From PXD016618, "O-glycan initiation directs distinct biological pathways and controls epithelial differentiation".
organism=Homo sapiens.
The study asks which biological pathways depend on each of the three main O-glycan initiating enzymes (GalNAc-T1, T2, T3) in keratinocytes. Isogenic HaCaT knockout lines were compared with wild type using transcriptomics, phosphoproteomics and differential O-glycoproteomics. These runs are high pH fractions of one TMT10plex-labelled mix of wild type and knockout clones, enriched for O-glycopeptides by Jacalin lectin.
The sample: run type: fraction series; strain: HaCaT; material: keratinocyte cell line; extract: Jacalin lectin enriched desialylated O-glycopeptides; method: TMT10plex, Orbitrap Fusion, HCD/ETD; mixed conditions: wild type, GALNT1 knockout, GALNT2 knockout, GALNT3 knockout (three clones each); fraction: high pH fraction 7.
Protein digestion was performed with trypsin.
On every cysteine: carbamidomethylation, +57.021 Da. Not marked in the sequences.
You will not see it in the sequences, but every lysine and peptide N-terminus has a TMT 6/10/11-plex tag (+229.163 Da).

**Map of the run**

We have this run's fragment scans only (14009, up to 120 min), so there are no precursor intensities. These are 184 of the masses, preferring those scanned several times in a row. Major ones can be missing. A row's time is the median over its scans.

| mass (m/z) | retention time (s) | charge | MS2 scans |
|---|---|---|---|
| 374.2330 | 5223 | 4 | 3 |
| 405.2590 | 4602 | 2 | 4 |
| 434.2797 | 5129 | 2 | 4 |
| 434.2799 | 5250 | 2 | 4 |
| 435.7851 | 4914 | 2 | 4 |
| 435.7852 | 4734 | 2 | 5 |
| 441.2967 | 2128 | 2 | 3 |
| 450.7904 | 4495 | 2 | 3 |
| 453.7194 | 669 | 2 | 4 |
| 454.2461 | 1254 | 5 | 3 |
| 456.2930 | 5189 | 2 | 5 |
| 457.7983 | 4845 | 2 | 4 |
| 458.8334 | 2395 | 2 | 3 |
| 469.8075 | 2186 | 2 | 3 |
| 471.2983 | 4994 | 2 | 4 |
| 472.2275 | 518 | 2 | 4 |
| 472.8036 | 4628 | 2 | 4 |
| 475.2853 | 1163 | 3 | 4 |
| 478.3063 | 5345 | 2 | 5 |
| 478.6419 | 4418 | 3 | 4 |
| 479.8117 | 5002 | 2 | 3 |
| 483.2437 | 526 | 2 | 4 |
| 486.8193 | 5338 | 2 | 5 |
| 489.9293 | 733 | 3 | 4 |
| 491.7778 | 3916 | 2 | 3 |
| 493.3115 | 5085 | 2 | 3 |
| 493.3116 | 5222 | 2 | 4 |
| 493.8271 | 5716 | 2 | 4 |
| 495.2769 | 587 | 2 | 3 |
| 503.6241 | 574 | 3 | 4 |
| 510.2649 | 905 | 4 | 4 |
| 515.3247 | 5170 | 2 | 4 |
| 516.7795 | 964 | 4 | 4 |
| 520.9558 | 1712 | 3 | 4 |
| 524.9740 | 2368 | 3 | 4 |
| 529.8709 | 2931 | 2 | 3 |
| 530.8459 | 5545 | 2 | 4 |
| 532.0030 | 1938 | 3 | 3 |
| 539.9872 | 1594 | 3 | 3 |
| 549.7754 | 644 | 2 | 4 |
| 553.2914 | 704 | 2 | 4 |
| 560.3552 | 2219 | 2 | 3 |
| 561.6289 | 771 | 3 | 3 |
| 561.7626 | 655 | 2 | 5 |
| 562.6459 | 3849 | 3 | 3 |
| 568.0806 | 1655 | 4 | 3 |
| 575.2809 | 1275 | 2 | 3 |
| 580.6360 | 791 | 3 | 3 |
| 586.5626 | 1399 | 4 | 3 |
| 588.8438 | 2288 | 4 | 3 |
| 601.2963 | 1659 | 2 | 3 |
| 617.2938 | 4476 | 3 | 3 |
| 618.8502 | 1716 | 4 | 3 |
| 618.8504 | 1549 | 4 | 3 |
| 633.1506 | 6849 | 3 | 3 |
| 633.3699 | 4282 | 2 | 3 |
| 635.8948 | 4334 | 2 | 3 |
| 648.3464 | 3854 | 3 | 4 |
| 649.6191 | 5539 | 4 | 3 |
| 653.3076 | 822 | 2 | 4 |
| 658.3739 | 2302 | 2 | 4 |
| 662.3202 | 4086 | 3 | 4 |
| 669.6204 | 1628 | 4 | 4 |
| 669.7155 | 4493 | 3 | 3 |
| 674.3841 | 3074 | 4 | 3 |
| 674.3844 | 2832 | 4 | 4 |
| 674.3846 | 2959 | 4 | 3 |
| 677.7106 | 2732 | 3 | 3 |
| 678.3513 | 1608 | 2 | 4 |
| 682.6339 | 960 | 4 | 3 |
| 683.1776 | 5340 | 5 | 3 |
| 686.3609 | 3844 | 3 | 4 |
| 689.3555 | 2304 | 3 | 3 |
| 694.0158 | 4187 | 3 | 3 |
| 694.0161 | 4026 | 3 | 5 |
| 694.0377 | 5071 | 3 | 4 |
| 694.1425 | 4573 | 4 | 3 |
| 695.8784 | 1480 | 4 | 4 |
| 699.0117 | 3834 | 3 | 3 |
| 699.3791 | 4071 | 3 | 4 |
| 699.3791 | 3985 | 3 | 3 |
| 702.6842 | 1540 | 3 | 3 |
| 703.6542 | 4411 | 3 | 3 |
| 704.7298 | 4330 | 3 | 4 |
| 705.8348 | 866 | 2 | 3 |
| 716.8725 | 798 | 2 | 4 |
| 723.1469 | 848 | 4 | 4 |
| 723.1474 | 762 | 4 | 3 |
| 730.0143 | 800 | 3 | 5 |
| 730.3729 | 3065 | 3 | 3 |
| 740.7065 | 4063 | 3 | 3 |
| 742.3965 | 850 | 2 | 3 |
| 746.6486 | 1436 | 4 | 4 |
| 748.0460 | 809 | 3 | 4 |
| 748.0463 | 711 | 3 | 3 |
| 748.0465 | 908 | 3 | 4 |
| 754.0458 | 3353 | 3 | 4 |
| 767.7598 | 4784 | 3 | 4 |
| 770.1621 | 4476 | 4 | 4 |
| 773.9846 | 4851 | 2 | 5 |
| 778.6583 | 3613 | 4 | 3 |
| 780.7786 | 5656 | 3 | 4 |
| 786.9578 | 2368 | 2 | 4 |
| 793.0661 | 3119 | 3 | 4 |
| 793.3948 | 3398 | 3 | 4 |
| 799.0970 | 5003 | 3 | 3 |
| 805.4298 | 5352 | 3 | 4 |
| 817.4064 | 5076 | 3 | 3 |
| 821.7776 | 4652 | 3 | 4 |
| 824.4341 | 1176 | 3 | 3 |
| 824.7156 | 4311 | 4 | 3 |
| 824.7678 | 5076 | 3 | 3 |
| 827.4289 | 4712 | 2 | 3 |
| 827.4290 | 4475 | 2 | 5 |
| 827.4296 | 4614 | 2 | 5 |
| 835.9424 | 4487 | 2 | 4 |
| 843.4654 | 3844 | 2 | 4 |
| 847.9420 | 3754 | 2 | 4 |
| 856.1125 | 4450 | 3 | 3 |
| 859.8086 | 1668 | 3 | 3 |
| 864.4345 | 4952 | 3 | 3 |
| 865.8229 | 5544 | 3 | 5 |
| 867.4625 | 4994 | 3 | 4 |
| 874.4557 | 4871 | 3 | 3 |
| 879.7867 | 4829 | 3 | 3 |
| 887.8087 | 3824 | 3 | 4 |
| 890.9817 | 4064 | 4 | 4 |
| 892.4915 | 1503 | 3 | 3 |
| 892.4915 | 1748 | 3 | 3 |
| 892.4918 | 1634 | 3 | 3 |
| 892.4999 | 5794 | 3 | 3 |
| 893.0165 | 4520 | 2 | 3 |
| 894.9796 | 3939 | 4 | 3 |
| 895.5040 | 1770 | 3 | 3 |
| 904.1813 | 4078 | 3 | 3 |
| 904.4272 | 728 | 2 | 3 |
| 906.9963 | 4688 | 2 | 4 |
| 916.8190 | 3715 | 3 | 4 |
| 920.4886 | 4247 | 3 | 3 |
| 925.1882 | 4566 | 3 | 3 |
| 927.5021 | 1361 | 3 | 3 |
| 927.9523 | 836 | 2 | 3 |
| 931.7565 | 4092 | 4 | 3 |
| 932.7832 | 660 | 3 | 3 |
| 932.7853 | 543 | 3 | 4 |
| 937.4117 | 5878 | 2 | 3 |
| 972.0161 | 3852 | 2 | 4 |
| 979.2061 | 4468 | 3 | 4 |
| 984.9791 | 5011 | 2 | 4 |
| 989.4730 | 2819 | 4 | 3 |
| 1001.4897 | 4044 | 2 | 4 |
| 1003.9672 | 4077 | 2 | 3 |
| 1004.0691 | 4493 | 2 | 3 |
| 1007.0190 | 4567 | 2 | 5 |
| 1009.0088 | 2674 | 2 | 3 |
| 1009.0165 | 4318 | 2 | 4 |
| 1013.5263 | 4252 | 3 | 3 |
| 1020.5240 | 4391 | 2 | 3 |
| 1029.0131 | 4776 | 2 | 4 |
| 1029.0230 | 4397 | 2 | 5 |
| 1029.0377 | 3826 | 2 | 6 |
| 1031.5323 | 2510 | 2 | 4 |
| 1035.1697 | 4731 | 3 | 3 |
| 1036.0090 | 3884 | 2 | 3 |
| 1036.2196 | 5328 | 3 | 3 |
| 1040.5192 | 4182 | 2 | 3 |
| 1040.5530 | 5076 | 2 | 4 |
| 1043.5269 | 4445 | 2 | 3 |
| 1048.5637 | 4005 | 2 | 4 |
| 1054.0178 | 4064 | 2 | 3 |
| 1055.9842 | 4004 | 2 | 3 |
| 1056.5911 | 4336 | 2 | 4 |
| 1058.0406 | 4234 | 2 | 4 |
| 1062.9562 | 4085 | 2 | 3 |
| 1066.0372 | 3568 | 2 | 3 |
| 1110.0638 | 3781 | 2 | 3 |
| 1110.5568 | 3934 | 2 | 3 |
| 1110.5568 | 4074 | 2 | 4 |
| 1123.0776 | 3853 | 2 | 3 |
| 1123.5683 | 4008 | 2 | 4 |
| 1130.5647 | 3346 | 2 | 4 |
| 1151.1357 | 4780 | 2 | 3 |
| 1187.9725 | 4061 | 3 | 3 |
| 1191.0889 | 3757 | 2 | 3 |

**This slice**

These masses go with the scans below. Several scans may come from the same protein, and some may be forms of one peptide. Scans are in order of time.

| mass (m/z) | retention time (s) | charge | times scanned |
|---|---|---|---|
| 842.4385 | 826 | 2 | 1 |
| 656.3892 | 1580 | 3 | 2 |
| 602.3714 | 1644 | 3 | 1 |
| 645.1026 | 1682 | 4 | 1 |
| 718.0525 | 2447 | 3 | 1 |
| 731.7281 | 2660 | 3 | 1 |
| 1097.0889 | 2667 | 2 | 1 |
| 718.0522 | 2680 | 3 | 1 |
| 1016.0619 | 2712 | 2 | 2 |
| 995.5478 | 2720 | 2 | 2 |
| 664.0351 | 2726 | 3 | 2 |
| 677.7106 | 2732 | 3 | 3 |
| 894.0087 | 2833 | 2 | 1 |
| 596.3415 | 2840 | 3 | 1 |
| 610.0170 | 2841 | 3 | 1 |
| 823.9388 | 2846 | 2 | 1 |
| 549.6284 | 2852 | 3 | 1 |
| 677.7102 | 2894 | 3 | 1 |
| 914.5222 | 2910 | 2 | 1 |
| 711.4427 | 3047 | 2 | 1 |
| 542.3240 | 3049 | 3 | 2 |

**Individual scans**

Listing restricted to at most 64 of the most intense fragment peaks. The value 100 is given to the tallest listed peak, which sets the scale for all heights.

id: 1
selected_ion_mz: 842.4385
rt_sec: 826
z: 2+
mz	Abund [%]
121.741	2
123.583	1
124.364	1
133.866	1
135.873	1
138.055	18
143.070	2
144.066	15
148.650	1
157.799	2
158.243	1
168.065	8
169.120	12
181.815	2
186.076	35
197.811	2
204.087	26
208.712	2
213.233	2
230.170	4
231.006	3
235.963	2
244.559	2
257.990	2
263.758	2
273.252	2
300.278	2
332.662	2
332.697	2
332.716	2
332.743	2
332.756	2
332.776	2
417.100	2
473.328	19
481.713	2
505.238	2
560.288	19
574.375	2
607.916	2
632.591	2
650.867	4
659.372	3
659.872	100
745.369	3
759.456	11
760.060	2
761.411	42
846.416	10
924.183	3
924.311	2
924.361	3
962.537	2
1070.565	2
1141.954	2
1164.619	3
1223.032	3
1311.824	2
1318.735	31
Ions assigned: -
Top hit: no reliable match

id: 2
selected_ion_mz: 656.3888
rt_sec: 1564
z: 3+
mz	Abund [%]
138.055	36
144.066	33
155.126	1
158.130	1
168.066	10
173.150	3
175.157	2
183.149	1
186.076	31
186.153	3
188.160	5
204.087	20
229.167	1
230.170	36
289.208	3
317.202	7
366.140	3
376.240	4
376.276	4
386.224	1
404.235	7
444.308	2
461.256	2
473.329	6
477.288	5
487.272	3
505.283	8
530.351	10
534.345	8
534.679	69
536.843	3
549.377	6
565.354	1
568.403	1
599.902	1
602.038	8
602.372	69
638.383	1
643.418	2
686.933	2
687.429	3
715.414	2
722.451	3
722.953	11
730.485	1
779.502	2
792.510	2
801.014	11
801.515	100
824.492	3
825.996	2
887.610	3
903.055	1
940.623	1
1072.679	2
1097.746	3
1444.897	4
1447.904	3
Ions assigned: y_1+ = 376.28, y_2+ = 473.33, y_3+ = 530.35, y_4+ = 887.61, y_4++ = 444.31, y_6+ = 1097.75, y_6++ = 549.38, y_7++ = 599.90, y_8++ = 643.42, b_1+ = 317.20, b_2+ = 404.24, b_3+ = 505.28, b_5+ = 715.41, b_6+ = 1072.68, b_6++ = 536.84, b_7++ = 565.35, b_2-H2O+ = 386.22, b_3-H2O+ = 487.27, a_1+ = 289.21, a_2+ = 376.24, a_3+ = 477.29, a_5+ = 687.43, ox HexNAc fragment = 138.06, ox HexNAc fragment = 144.07, ox HexNAc-2H2O = 168.07, ox HexNAc-H2O = 186.08, ox HexNAc = 204.09, ox HexHexNAc = 366.14, Y0+++ = 534.68, Y1+++ = 602.37, Y0++ = 801.52, Y1++ = 903.06, PIK internal = 568.40, whole tag = 230.17
Top hit: SSTPIKGPK with O-linked sugar of composition HexNAc1Hex1 (+365.132 Da) (unlocalised)
Confidence in the match: high, 90%

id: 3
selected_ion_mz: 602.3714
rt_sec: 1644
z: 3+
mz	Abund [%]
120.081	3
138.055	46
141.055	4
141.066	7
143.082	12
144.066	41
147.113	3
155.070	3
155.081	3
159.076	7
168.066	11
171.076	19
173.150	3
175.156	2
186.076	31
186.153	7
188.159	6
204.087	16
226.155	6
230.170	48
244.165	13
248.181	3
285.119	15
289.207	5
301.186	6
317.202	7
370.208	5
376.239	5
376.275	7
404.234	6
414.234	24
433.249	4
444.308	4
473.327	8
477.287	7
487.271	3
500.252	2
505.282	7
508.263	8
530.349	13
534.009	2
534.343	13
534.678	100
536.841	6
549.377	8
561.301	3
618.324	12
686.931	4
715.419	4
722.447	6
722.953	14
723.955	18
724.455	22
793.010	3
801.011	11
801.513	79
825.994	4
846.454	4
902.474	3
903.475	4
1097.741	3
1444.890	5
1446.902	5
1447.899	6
Ions assigned: y_1+ = 376.28, y_2+ = 473.33, y_3+ = 530.35, y_4++ = 444.31, y_6+ = 1097.74, y_6++ = 549.38, b_1+ = 317.20, b_2+ = 404.23, b_3+ = 505.28, b_5+ = 715.42, b_6++ = 536.84, b_3-H2O+ = 487.27, a_1+ = 289.21, a_2+ = 376.24, a_3+ = 477.29, ox HexNAc fragment = 138.06, ox HexNAc fragment = 144.07, ox HexNAc-2H2O = 168.07, ox HexNAc-H2O = 186.08, ox HexNAc = 204.09, Y0+++ = 534.68, Y0++ = 801.51, GP internal = 155.08, whole tag = 230.17
Top hit: SSTPIKGPK plus O-linked sugar of composition HexNAc1 (+203.079 Da), site not determined
Confidence in the match: high, 90%

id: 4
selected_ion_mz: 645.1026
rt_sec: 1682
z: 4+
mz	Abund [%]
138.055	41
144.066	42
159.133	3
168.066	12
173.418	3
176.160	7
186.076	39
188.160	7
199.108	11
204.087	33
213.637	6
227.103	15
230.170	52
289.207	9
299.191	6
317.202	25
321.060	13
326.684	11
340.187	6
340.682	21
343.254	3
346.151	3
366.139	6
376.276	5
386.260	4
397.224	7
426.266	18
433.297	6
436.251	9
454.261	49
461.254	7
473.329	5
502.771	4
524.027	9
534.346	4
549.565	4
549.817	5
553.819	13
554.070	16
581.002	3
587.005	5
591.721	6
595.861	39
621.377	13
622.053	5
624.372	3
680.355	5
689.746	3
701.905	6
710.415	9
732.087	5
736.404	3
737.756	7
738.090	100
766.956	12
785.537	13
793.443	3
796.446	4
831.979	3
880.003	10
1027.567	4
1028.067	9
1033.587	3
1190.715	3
Ions assigned: y_1+ = 376.28, y_2+ = 433.30, y_3+ = 534.35, y_4+ = 621.38, y_5+ = 736.40, y_7+ = 1190.72, y_7++ = 595.86, y_9++ = 710.42, y_10++ = 766.96, y_12++ = 880.00, y_12+++ = 587.01, b_1+ = 317.20, b_2+ = 454.26, b_4+ = 680.36, b_4++ = 340.68, b_5+ = 793.44, b_5++ = 397.22, b_6++ = 461.25, b_10++ = 796.45, y_9-NH3++ = 701.91, b_2-H2O+ = 436.25, b_7-H2O++ = 502.77, a_1+ = 289.21, a_2+ = 426.27, ox HexNAc fragment = 138.06, ox HexNAc fragment = 144.07, ox HexNAc-2H2O = 168.07, ox HexNAc-H2O = 186.08, ox HexNAc = 204.09, ox HexHexNAc = 366.14, Y0++++ = 553.82, Y0+++ = 738.09, TP internal = 199.11, PE internal = 227.10, PEL internal = 340.19, whole tag = 230.17, Y0++++ 13C = 554.07
Top hit: SHPELQTPKDSTGK + O-linked sugar of composition HexNAc1Hex1 (+365.132 Da) (site open)
Confidence in the match: high, 90%

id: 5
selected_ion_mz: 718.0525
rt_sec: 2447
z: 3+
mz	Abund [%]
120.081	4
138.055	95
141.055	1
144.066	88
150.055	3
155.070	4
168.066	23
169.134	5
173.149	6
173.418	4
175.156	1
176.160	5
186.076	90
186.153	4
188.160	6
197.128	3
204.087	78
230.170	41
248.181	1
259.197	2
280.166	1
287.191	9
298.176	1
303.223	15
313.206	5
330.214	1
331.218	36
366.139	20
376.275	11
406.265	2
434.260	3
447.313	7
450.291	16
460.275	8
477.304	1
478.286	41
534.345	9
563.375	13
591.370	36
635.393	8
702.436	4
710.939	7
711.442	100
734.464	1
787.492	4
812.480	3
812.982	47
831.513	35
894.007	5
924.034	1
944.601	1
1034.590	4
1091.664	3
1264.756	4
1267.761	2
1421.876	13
Ions assigned: y_1+ = 376.28, y_2+ = 447.31, y_3+ = 534.35, y_4+ = 635.39, y_5+ = 734.46, y_6+ = 831.51, y_7+ = 944.60, y_8+ = 1091.66, b_1+ = 331.22, b_2+ = 478.29, b_3+ = 591.37, b_5+ = 787.49, b_2-H2O+ = 460.28, a_1+ = 303.22, a_2+ = 450.29, a_3+ = 563.38, ox HexNAc fragment = 138.06, ox HexNAc fragment = 144.07, ox HexNAc-2H2O = 168.07, ox HexNAc-H2O = 186.08, ox HexNAc = 204.09, ox HexHexNAc = 366.14, Y0++ = 711.44, Y1++ = 812.98, Y0+ = 1421.88, PV-CO internal = 169.13, PV internal = 197.13, PVT-H2O internal = 280.17, PVT internal = 298.18, imm F = 120.08, whole tag = 230.17
Top hit: TFIPVTSAK + O-linked sugar of composition HexNAc2Hex2 (+730.264 Da) (site open)
Confidence in the match: high, 90%

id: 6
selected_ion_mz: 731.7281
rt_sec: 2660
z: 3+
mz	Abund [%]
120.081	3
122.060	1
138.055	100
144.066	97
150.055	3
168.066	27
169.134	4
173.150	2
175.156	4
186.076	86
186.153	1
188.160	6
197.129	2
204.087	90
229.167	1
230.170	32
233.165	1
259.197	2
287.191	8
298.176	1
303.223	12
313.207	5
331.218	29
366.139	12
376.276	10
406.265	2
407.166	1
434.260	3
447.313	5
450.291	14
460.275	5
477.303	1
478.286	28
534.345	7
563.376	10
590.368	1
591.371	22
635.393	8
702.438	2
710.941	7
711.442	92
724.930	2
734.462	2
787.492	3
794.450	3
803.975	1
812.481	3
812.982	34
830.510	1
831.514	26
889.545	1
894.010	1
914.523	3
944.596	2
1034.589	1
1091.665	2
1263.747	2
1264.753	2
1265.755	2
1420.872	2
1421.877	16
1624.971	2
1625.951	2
Ions assigned: y_1+ = 376.28, y_2+ = 447.31, y_3+ = 534.35, y_4+ = 635.39, y_5+ = 734.46, y_6+ = 831.51, y_7+ = 944.60, y_8+ = 1091.67, b_1+ = 331.22, b_2+ = 478.29, b_3+ = 591.37, b_5+ = 787.49, b_2-H2O+ = 460.28, a_1+ = 303.22, a_2+ = 450.29, a_3+ = 563.38, ox HexNAc fragment = 138.06, ox HexNAc fragment = 144.07, ox HexNAc-2H2O = 168.07, ox HexNAc-H2O = 186.08, ox HexNAc = 204.09, ox HexHexNAc = 366.14, Y0++ = 711.44, Y1++ = 812.98, Y0+ = 1421.88, PV-CO internal = 169.13, PV internal = 197.13, PVT internal = 298.18, imm F = 120.08, whole tag = 230.17
Top hit: TFIPVTSAK + O-linked sugar of composition HexNAc3Hex1 (+771.291 Da) (site open)
Confidence in the match: high, 90%

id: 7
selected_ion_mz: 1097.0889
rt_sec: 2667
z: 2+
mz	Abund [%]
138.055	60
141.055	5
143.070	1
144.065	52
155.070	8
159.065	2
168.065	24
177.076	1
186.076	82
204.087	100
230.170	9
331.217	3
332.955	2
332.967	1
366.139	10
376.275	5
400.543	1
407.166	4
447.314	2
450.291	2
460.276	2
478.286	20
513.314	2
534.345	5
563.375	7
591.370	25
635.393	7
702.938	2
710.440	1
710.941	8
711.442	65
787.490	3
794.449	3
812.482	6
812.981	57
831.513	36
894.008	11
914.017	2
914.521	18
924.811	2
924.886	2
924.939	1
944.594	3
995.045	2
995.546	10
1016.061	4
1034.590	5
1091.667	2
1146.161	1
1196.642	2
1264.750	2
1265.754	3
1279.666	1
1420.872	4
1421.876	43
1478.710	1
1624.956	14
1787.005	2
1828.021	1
Ions assigned: y_1+ = 376.28, y_2+ = 447.31, y_3+ = 534.35, y_4+ = 635.39, y_6+ = 831.51, y_7+ = 944.59, y_8+ = 1091.67, b_1+ = 331.22, b_2+ = 478.29, b_3+ = 591.37, b_5+ = 787.49, b_2-H2O+ = 460.28, a_2+ = 450.29, a_3+ = 563.38, ox HexNAc fragment = 138.06, ox HexNAc fragment = 144.07, ox HexNAc-2H2O = 168.07, ox HexNAc-H2O = 186.08, ox HexNAc = 204.09, ox HexHexNAc = 366.14, Y0++ = 711.44, Y1++ = 812.98, Y0+ = 1421.88, Y1+ = 1624.96, whole tag = 230.17
Top hit: TFIPVTSAK + O-linked sugar of composition HexNAc3Hex1 (+771.291 Da) (site open)
Confidence in the match: high, 90%

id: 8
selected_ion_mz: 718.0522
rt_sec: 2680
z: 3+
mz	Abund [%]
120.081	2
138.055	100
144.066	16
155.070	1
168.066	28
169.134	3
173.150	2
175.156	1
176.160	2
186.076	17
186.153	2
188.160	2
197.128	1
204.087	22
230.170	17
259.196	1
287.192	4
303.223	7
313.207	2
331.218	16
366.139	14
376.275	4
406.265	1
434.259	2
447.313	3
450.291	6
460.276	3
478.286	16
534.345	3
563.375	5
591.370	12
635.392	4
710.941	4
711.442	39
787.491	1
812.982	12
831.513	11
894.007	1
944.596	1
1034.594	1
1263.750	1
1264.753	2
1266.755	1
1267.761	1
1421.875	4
Ions assigned: y_1+ = 376.28, y_2+ = 447.31, y_3+ = 534.35, y_4+ = 635.39, y_6+ = 831.51, y_7+ = 944.60, b_1+ = 331.22, b_2+ = 478.29, b_3+ = 591.37, b_5+ = 787.49, b_2-H2O+ = 460.28, a_1+ = 303.22, a_2+ = 450.29, a_3+ = 563.38, ox HexNAc fragment = 138.06, ox HexNAc fragment = 144.07, ox HexNAc-2H2O = 168.07, ox HexNAc-H2O = 186.08, ox HexNAc = 204.09, ox HexHexNAc = 366.14, Y0++ = 711.44, Y1++ = 812.98, Y0+ = 1421.88, PV-CO internal = 169.13, PV internal = 197.13, imm F = 120.08, whole tag = 230.17
Top hit: TFIPVTSAK with O-linked sugar of composition HexNAc2Hex2 (+730.264 Da) (unlocalised)
Confidence in the match: high, 90%

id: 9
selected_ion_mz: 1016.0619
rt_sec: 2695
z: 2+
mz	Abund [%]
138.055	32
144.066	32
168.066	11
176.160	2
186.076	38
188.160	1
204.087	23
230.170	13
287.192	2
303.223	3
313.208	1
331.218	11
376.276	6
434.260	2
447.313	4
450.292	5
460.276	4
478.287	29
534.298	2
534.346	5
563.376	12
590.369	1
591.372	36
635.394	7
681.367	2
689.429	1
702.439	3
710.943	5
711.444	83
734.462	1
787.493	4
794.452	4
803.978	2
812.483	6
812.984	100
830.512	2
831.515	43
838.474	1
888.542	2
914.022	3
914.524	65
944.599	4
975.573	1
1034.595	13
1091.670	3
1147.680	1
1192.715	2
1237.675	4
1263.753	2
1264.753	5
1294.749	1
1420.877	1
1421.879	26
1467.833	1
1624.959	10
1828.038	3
Ions assigned: y_1+ = 376.28, y_2+ = 447.31, y_3+ = 534.35, y_4+ = 635.39, y_5+ = 734.46, y_6+ = 831.52, y_7+ = 944.60, y_8+ = 1091.67, b_1+ = 331.22, b_2+ = 478.29, b_3+ = 591.37, b_5+ = 787.49, b_6+ = 888.54, b_7+ = 975.57, b_2-H2O+ = 460.28, a_1+ = 303.22, a_2+ = 450.29, a_3+ = 563.38, ox HexNAc fragment = 138.06, ox HexNAc fragment = 144.07, ox HexNAc-2H2O = 168.07, ox HexNAc-H2O = 186.08, ox HexNAc = 204.09, Y0++ = 711.44, Y1++ = 812.98, Y0+ = 1421.88, Y1+ = 1624.96, whole tag = 230.17
Top hit: TFIPVTSAK + O-linked sugar of composition HexNAc3 (+609.238 Da) (site open)
Confidence in the match: high, 90%

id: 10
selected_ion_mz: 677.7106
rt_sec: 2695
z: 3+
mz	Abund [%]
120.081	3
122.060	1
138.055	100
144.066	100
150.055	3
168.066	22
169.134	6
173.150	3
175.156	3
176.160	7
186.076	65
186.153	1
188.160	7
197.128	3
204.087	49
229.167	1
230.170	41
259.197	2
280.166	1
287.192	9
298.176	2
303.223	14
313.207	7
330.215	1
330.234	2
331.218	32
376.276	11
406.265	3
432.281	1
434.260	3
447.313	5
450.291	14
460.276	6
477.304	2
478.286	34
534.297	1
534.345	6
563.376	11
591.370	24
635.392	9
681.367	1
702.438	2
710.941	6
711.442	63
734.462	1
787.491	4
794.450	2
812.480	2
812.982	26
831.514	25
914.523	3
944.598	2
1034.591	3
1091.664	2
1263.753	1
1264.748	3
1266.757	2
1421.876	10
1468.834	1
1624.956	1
Ions assigned: y_1+ = 376.28, y_2+ = 447.31, y_3+ = 534.35, y_4+ = 635.39, y_5+ = 734.46, y_6+ = 831.51, y_7+ = 944.60, y_8+ = 1091.66, b_1+ = 331.22, b_2+ = 478.29, b_3+ = 591.37, b_5+ = 787.49, b_2-H2O+ = 460.28, a_1+ = 303.22, a_2+ = 450.29, a_3+ = 563.38, ox HexNAc fragment = 138.06, ox HexNAc fragment = 144.07, ox HexNAc-2H2O = 168.07, ox HexNAc-H2O = 186.08, ox HexNAc = 204.09, Y0++ = 711.44, Y1++ = 812.98, Y0+ = 1421.88, Y1+ = 1624.96, PV-CO internal = 169.13, PV internal = 197.13, PVT-H2O internal = 280.17, PVT internal = 298.18, imm F = 120.08, whole tag = 230.17
Top hit: TFIPVTSAK, carrying O-linked sugar of composition HexNAc3 (+609.238 Da) at an undetermined site
Confidence in the match: high, 90%

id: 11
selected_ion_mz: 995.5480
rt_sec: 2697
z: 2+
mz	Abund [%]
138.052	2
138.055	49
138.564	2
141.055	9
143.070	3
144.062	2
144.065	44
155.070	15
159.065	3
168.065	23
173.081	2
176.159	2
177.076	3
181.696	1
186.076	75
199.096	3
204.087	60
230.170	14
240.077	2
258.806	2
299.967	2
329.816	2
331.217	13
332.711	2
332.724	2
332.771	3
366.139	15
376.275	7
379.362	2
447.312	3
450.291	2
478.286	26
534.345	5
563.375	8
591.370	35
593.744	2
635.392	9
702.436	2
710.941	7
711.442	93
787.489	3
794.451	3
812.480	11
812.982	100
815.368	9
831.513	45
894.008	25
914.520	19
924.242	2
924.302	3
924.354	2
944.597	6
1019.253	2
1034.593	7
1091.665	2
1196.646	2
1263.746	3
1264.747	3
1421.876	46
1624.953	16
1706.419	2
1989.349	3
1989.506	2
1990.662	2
Ions assigned: y_1+ = 376.28, y_2+ = 447.31, y_3+ = 534.35, y_4+ = 635.39, y_6+ = 831.51, y_7+ = 944.60, y_8+ = 1091.67, b_1+ = 331.22, b_2+ = 478.29, b_3+ = 591.37, b_5+ = 787.49, a_2+ = 450.29, a_3+ = 563.38, ox HexNAc fragment = 138.06, ox HexNAc fragment = 144.07, ox HexNAc-2H2O = 168.07, ox HexNAc-H2O = 186.08, ox HexNAc = 204.09, ox HexHexNAc = 366.14, Y0++ = 711.44, Y1++ = 812.98, Y0+ = 1421.88, Y1+ = 1624.95, whole tag = 230.17
Top hit: TFIPVTSAK and O-linked sugar of composition HexNAc2Hex1 (+568.212 Da), position not fixed by the fragments
Confidence in the match: high, 90%

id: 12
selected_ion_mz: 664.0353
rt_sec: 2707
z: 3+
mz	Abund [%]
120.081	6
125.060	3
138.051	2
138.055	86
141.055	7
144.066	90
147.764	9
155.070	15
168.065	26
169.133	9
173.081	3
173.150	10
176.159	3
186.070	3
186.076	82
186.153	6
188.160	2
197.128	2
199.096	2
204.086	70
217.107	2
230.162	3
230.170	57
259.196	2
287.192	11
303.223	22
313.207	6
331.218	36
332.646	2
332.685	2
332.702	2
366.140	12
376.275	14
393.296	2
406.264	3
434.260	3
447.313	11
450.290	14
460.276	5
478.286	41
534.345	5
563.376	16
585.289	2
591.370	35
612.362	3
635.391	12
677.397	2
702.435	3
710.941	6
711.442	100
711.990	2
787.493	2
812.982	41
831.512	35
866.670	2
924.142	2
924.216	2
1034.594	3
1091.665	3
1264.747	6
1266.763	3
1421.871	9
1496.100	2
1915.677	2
Ions assigned: y_1+ = 376.28, y_2+ = 447.31, y_3+ = 534.35, y_4+ = 635.39, y_6+ = 831.51, y_8+ = 1091.67, b_1+ = 331.22, b_2+ = 478.29, b_3+ = 591.37, b_5+ = 787.49, b_2-H2O+ = 460.28, a_1+ = 303.22, a_2+ = 450.29, a_3+ = 563.38, ox HexNAc fragment = 138.06, ox HexNAc fragment = 144.07, ox HexNAc-2H2O = 168.07, ox HexNAc-H2O = 186.08, ox HexNAc = 204.09, ox HexHexNAc = 366.14, Y0++ = 711.44, Y1++ = 812.98, Y0+ = 1421.87, PV-CO internal = 169.13, PV internal = 197.13, imm F = 120.08, whole tag = 230.17
Top hit: TFIPVTSAK with O-linked sugar of composition HexNAc2Hex1 (+568.212 Da); the site is not settled
Confidence in the match: high, 90%

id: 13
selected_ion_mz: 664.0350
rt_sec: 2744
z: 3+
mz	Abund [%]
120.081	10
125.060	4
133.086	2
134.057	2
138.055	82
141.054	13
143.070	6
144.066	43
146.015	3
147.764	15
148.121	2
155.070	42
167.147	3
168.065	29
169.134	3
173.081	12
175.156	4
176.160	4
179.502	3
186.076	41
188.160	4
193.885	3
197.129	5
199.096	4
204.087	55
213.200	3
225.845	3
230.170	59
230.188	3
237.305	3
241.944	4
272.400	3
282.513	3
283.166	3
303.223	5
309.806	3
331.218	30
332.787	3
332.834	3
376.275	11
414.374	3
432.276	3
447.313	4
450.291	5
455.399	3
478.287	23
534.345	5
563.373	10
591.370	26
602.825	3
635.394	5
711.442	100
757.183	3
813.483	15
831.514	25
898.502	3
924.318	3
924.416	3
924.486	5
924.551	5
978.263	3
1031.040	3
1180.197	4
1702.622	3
Ions assigned: y_1+ = 376.28, y_2+ = 447.31, y_3+ = 534.35, y_4+ = 635.39, y_6+ = 831.51, b_1+ = 331.22, b_2+ = 478.29, b_3+ = 591.37, a_1+ = 303.22, a_2+ = 450.29, a_3+ = 563.37, ox HexNAc fragment = 138.06, ox HexNAc fragment = 144.07, ox HexNAc-2H2O = 168.07, ox HexNAc-H2O = 186.08, ox HexNAc = 204.09, Y0++ = 711.44, PV-CO internal = 169.13, PV internal = 197.13, imm F = 120.08, whole tag = 230.17
Top hit: TFIPVTSAK and O-linked sugar of composition HexNAc2Hex1 (+568.212 Da), position not fixed by the fragments
Confidence in the match: high, 90%

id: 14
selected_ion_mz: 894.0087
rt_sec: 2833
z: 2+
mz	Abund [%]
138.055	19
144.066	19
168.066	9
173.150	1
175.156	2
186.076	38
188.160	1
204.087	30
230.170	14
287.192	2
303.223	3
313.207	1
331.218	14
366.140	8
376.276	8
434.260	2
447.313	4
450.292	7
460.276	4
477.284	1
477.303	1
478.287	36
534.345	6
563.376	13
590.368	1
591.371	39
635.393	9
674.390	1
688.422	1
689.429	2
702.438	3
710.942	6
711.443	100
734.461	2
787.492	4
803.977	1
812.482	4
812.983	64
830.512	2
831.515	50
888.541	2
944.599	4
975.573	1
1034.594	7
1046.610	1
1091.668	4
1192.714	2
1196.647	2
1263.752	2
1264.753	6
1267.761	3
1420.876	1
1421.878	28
Ions assigned: y_1+ = 376.28, y_2+ = 447.31, y_3+ = 534.35, y_4+ = 635.39, y_5+ = 734.46, y_6+ = 831.52, y_7+ = 944.60, y_8+ = 1091.67, b_1+ = 331.22, b_2+ = 478.29, b_3+ = 591.37, b_4+ = 688.42, b_5+ = 787.49, b_6+ = 888.54, b_7+ = 975.57, b_8+ = 1046.61, b_2-H2O+ = 460.28, a_1+ = 303.22, a_2+ = 450.29, a_3+ = 563.38, ox HexNAc fragment = 138.06, ox HexNAc fragment = 144.07, ox HexNAc-2H2O = 168.07, ox HexNAc-H2O = 186.08, ox HexNAc = 204.09, ox HexHexNAc = 366.14, Y0++ = 711.44, Y1++ = 812.98, Y0+ = 1421.88, whole tag = 230.17
Top hit: TFIPVTSAK and O-linked sugar of composition HexNAc1Hex1 (+365.132 Da), position not fixed by the fragments
Confidence in the match: high, 90%

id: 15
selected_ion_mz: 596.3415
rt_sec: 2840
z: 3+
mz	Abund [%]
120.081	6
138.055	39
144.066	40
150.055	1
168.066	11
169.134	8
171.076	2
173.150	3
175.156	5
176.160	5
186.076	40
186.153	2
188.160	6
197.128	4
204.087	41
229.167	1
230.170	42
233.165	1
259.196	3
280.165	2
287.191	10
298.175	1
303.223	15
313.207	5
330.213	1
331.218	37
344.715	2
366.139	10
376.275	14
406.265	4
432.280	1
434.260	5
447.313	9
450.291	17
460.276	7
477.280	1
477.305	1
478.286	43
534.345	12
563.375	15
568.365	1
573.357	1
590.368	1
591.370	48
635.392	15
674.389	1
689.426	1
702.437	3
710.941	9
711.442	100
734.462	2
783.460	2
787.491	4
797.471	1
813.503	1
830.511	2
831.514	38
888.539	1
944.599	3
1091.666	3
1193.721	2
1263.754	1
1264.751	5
Ions assigned: y_1+ = 376.28, y_2+ = 447.31, y_3+ = 534.35, y_4+ = 635.39, y_5+ = 734.46, y_6+ = 831.51, y_7+ = 944.60, y_8+ = 1091.67, b_1+ = 331.22, b_2+ = 478.29, b_3+ = 591.37, b_5+ = 787.49, b_6+ = 888.54, y_6-H2O+ = 813.50, b_2-H2O+ = 460.28, b_3-H2O+ = 573.36, a_1+ = 303.22, a_2+ = 450.29, a_3+ = 563.38, ox HexNAc fragment = 138.06, ox HexNAc fragment = 144.07, ox HexNAc-2H2O = 168.07, ox HexNAc-H2O = 186.08, ox HexNAc = 204.09, ox HexHexNAc = 366.14, Y0++ = 711.44, PV-CO internal = 169.13, PV internal = 197.13, PVT-H2O internal = 280.17, PVT internal = 298.18, imm F = 120.08, whole tag = 230.17
Top hit: TFIPVTSAK with O-linked sugar of composition HexNAc1Hex1 (+365.132 Da); the site is not settled
Confidence in the match: high, 90%

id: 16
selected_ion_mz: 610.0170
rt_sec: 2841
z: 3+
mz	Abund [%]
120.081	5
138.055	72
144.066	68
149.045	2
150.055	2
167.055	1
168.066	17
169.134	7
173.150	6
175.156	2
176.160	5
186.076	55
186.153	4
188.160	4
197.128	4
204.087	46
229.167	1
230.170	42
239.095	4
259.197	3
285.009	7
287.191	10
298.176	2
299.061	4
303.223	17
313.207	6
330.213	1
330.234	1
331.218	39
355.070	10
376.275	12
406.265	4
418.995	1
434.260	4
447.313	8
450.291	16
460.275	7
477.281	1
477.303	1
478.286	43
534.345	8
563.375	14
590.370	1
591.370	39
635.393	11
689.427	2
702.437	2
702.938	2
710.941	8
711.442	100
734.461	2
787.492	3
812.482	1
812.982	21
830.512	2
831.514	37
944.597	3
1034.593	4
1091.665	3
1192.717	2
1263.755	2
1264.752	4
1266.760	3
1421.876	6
Ions assigned: y_1+ = 376.28, y_2+ = 447.31, y_3+ = 534.35, y_4+ = 635.39, y_5+ = 734.46, y_6+ = 831.51, y_7+ = 944.60, y_8+ = 1091.67, b_1+ = 331.22, b_2+ = 478.29, b_3+ = 591.37, b_5+ = 787.49, b_2-H2O+ = 460.28, a_1+ = 303.22, a_2+ = 450.29, a_3+ = 563.38, ox HexNAc fragment = 138.06, ox HexNAc fragment = 144.07, ox HexNAc-2H2O = 168.07, ox HexNAc-H2O = 186.08, ox HexNAc = 204.09, Y0++ = 711.44, Y1++ = 812.98, Y0+ = 1421.88, PV-CO internal = 169.13, PV internal = 197.13, PVT internal = 298.18, imm F = 120.08, whole tag = 230.17
Top hit: TFIPVTSAK, carrying O-linked sugar of composition HexNAc2 (+406.159 Da) at an undetermined site
Confidence in the match: high, 90%

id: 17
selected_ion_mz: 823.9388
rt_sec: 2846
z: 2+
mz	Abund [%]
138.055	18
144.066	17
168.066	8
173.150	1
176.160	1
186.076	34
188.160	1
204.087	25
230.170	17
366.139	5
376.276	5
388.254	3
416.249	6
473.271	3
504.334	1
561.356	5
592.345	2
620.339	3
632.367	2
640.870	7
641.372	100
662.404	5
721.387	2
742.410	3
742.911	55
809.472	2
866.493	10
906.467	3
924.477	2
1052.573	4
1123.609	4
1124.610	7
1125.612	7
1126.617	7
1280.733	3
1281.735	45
Ions assigned: y_1+ = 376.28, y_2+ = 504.33, y_3+ = 561.36, y_4+ = 662.40, y_5+ = 809.47, y_6+ = 866.49, b_1+ = 416.25, b_2+ = 473.27, b_3+ = 620.34, b_4+ = 721.39, b_6+ = 906.47, a_1+ = 388.25, a_3+ = 592.35, ox HexNAc fragment = 138.06, ox HexNAc fragment = 144.07, ox HexNAc-2H2O = 168.07, ox HexNAc-H2O = 186.08, ox HexNAc = 204.09, ox HexHexNAc = 366.14, Y0++ = 641.37, Y1++ = 742.91, Y0+ = 1281.74, whole tag = 230.17
Top hit: WGFT[Glycan:O-HexNAc1Hex1]GQK
Confidence in the match: high, 90%

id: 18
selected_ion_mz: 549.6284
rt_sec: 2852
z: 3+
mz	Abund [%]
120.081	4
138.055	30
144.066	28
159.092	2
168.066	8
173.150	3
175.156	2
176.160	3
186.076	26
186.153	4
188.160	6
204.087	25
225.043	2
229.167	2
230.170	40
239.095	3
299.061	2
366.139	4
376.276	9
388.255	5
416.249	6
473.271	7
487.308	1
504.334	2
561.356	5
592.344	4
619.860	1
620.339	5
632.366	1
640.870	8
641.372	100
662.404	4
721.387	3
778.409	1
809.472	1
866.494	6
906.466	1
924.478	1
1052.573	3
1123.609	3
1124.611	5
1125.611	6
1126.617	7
Ions assigned: y_1+ = 376.28, y_2+ = 504.33, y_3+ = 561.36, y_4+ = 662.40, y_5+ = 809.47, y_6+ = 866.49, b_1+ = 416.25, b_2+ = 473.27, b_3+ = 620.34, b_4+ = 721.39, b_5+ = 778.41, b_6+ = 906.47, y_2-NH3+ = 487.31, a_1+ = 388.26, a_3+ = 592.34, ox HexNAc fragment = 138.06, ox HexNAc fragment = 144.07, ox HexNAc-2H2O = 168.07, ox HexNAc-H2O = 186.08, ox HexNAc = 204.09, ox HexHexNAc = 366.14, Y0++ = 641.37, imm F = 120.08, imm W = 159.09, whole tag = 230.17
Top hit: WGFT[Glycan:O-HexNAc1Hex1]GQK
Confidence in the match: high, 90%

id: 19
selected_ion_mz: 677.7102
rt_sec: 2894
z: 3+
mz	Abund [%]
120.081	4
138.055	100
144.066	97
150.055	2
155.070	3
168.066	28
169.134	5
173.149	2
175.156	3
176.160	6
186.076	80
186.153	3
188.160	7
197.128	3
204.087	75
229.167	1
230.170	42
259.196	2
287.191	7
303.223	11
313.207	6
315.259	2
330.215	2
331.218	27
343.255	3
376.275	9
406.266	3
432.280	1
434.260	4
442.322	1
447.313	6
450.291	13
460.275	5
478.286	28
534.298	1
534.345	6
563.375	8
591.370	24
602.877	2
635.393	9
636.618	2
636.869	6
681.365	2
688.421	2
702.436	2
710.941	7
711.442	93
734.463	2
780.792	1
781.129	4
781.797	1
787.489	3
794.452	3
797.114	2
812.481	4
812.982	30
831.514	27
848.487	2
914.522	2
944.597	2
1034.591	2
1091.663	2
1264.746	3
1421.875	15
Ions assigned: y_1+ = 376.28, y_2+ = 447.31, y_3+ = 534.35, y_4+ = 635.39, y_5+ = 734.46, y_6+ = 831.51, y_7+ = 944.60, y_8+ = 1091.66, b_1+ = 331.22, b_2+ = 478.29, b_3+ = 591.37, b_4+ = 688.42, b_5+ = 787.49, b_2-H2O+ = 460.28, a_1+ = 303.22, a_2+ = 450.29, a_3+ = 563.38, ox HexNAc fragment = 138.06, ox HexNAc fragment = 144.07, ox HexNAc-2H2O = 168.07, ox HexNAc-H2O = 186.08, ox HexNAc = 204.09, Y0++ = 711.44, Y1++ = 812.98, Y0+ = 1421.88, PV-CO internal = 169.13, PV internal = 197.13, imm F = 120.08, whole tag = 230.17
Top hit: TFIPVTSAK with O-linked sugar of composition HexNAc3 (+609.238 Da) (unlocalised)
Confidence in the match: high, 90%

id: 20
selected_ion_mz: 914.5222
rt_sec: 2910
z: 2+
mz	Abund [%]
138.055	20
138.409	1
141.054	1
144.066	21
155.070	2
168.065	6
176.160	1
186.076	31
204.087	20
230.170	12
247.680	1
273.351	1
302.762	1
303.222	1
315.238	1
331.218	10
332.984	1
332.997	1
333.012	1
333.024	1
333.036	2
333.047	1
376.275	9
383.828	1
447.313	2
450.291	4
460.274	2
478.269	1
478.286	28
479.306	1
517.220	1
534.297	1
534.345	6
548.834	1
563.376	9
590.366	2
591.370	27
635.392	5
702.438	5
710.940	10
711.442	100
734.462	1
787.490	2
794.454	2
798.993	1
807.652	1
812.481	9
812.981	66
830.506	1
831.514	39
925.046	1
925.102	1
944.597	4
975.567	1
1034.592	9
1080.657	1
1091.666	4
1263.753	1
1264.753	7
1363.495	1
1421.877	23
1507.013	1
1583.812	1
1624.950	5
Ions assigned: y_1+ = 376.28, y_2+ = 447.31, y_3+ = 534.35, y_4+ = 635.39, y_5+ = 734.46, y_6+ = 831.51, y_7+ = 944.60, y_8+ = 1091.67, b_1+ = 331.22, b_2+ = 478.29, b_3+ = 591.37, b_5+ = 787.49, b_7+ = 975.57, b_2-H2O+ = 460.27, a_1+ = 303.22, a_2+ = 450.29, a_3+ = 563.38, ox HexNAc fragment = 138.06, ox HexNAc fragment = 144.07, ox HexNAc-2H2O = 168.07, ox HexNAc-H2O = 186.08, ox HexNAc = 204.09, Y0++ = 711.44, Y1++ = 812.98, Y0+ = 1421.88, Y1+ = 1624.95, whole tag = 230.17
Top hit: TFIPVTSAK with O-linked sugar of composition HexNAc2 (+406.159 Da); the site is not settled
Confidence in the match: high, 90%

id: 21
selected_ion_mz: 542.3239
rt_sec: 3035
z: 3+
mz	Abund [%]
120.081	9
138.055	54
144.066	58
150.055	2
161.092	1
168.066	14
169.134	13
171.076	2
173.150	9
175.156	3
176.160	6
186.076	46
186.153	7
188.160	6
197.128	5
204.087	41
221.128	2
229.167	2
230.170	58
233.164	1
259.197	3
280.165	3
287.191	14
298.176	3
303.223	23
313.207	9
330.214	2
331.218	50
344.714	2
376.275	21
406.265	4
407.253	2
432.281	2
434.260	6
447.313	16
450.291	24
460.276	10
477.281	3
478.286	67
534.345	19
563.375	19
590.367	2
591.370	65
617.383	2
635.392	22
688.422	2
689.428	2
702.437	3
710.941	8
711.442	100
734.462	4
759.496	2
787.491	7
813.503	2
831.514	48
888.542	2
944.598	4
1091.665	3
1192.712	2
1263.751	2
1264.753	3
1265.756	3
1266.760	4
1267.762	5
Ions assigned: y_1+ = 376.28, y_2+ = 447.31, y_3+ = 534.35, y_4+ = 635.39, y_5+ = 734.46, y_6+ = 831.51, y_7+ = 944.60, y_8+ = 1091.67, b_1+ = 331.22, b_2+ = 478.29, b_3+ = 591.37, b_4+ = 688.42, b_5+ = 787.49, b_6+ = 888.54, y_4-H2O+ = 617.38, y_6-H2O+ = 813.50, y_6-H2O++ = 407.25, b_2-H2O+ = 460.28, a_1+ = 303.22, a_2+ = 450.29, a_3+ = 563.38, a_5+ = 759.50, ox HexNAc fragment = 138.06, ox HexNAc fragment = 144.07, ox HexNAc-2H2O = 168.07, ox HexNAc-H2O = 186.08, ox HexNAc = 204.09, Y0++ = 711.44, PV-CO internal = 169.13, PV internal = 197.13, PVT-H2O internal = 280.17, PVT internal = 298.18, imm F = 120.08, whole tag = 230.17
Top hit: TFIPVTSAK, carrying O-linked sugar of composition HexNAc1 (+203.079 Da) at an undetermined site
Confidence in the match: high, 90%

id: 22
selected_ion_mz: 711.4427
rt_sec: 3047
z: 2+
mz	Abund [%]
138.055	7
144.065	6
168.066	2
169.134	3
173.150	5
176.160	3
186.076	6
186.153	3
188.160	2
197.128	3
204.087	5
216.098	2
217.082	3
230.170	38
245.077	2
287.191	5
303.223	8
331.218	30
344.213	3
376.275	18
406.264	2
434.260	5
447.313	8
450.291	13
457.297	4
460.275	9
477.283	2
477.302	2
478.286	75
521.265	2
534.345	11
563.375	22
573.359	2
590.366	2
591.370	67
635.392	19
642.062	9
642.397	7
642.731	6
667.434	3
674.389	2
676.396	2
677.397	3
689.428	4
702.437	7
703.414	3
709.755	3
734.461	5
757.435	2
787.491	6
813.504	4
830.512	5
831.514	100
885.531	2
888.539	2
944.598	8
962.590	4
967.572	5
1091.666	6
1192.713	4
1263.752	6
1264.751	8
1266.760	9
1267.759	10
Ions assigned: y_1+ = 376.28, y_2+ = 447.31, y_3+ = 534.35, y_4+ = 635.39, y_5+ = 734.46, y_6+ = 831.51, y_7+ = 944.60, y_8+ = 1091.67, b_1+ = 331.22, b_2+ = 478.29, b_3+ = 591.37, b_5+ = 787.49, b_6+ = 888.54, y_6-H2O+ = 813.50, b_2-H2O+ = 460.28, b_3-H2O+ = 573.36, a_1+ = 303.22, a_2+ = 450.29, a_3+ = 563.38, parent-H2O++ = 702.44, PV-CO internal = 169.13, PV internal = 197.13, whole tag = 230.17
Top hit: TFIPVTSAK
Confidence in the match: very high, 99%

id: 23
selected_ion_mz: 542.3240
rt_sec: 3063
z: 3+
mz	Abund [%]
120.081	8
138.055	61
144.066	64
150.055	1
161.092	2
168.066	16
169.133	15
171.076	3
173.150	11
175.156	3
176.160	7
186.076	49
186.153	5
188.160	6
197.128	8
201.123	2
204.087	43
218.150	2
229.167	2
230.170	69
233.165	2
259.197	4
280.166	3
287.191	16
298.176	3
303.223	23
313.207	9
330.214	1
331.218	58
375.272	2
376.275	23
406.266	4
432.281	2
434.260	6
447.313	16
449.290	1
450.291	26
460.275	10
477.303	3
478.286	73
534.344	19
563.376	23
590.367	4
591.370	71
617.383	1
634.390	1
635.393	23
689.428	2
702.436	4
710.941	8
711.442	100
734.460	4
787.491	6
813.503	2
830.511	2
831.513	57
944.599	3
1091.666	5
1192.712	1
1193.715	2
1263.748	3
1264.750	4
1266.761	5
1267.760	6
Ions assigned: y_1+ = 376.28, y_2+ = 447.31, y_3+ = 534.34, y_4+ = 635.39, y_5+ = 734.46, y_6+ = 831.51, y_7+ = 944.60, y_8+ = 1091.67, b_1+ = 331.22, b_2+ = 478.29, b_3+ = 591.37, b_5+ = 787.49, y_4-H2O+ = 617.38, y_6-H2O+ = 813.50, b_2-H2O+ = 460.28, a_1+ = 303.22, a_2+ = 450.29, a_3+ = 563.38, ox HexNAc fragment = 138.06, ox HexNAc fragment = 144.07, ox HexNAc-2H2O = 168.07, ox HexNAc-H2O = 186.08, ox HexNAc = 204.09, Y0++ = 711.44, PV-CO internal = 169.13, PV internal = 197.13, VT internal = 201.12, PVT-H2O internal = 280.17, PVT internal = 298.18, imm F = 120.08, whole tag = 230.17
Top hit: TFIPVTSAK and O-linked sugar of composition HexNAc1 (+203.079 Da), position not fixed by the fragments
Confidence in the match: high, 90%

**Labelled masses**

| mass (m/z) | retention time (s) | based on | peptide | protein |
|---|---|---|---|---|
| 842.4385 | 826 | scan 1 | not assigned | - |
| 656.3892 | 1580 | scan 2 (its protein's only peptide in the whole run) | SSTPIKGPK + O-linked sugar of composition HexNAc1Hex1 (+365.132 Da) (site open) | TNFRSF21 (rests on one peptide) |
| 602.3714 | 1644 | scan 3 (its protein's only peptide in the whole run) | SSTPIKGPK with O-linked sugar of composition HexNAc1 (+203.079 Da); the site is not settled | TNFRSF21 (rests on one peptide) |
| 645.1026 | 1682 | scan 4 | SHPELQTPKDSTGK and O-linked sugar of composition HexNAc1Hex1 (+365.132 Da), position not fixed by the fragments | TGOLN2 |
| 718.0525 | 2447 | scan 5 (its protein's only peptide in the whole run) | TFIPVTSAK with O-linked sugar of composition HexNAc2Hex2 (+730.264 Da) (unlocalised) | CD44 (rests on one peptide) |
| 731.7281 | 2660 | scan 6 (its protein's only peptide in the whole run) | TFIPVTSAK + O-linked sugar of composition HexNAc3Hex1 (+771.291 Da) (site open) | CD44 (rests on one peptide) |
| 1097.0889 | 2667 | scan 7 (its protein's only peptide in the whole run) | TFIPVTSAK, carrying O-linked sugar of composition HexNAc3Hex1 (+771.291 Da) at an undetermined site | CD44 (rests on one peptide) |
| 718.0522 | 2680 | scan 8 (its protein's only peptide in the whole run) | TFIPVTSAK, carrying O-linked sugar of composition HexNAc2Hex2 (+730.264 Da) at an undetermined site | CD44 (rests on one peptide) |
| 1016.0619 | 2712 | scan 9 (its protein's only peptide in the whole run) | TFIPVTSAK with O-linked sugar of composition HexNAc3 (+609.238 Da) (unlocalised) | CD44 (rests on one peptide) |
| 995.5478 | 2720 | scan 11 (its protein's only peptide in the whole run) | TFIPVTSAK and O-linked sugar of composition HexNAc2Hex1 (+568.212 Da), position not fixed by the fragments | CD44 (rests on one peptide) |
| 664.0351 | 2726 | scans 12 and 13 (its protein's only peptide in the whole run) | TFIPVTSAK + O-linked sugar of composition HexNAc2Hex1 (+568.212 Da) (site open) | CD44 (rests on one peptide) |
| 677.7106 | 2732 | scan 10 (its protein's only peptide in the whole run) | TFIPVTSAK and O-linked sugar of composition HexNAc3 (+609.238 Da), position not fixed by the fragments | CD44 (rests on one peptide) |
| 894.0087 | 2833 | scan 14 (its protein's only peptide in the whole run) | TFIPVTSAK plus O-linked sugar of composition HexNAc1Hex1 (+365.132 Da), site not determined | CD44 (rests on one peptide) |
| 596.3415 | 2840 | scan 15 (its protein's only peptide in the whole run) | TFIPVTSAK with O-linked sugar of composition HexNAc1Hex1 (+365.132 Da); the site is not settled | CD44 (rests on one peptide) |
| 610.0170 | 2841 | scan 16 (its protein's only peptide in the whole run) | TFIPVTSAK + O-linked sugar of composition HexNAc2 (+406.159 Da) (site open) | CD44 (rests on one peptide) |
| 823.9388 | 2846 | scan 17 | WGFT[Glycan:O-HexNAc1Hex1]GQK | UGGT1 |
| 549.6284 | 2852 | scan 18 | WGFT[Glycan:O-HexNAc1Hex1]GQK | UGGT1 |
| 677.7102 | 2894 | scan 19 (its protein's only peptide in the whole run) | TFIPVTSAK plus O-linked sugar of composition HexNAc3 (+609.238 Da), site not determined | CD44 (rests on one peptide) |
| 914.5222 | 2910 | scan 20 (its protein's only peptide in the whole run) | TFIPVTSAK, carrying O-linked sugar of composition HexNAc2 (+406.159 Da) at an undetermined site | CD44 (rests on one peptide) |
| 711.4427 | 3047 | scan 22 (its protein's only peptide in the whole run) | TFIPVTSAK | CD44 (rests on one peptide) |
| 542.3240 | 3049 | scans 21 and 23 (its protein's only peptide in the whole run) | TFIPVTSAK with O-linked sugar of composition HexNAc1 (+203.079 Da) (unlocalised) | CD44 (rests on one peptide) |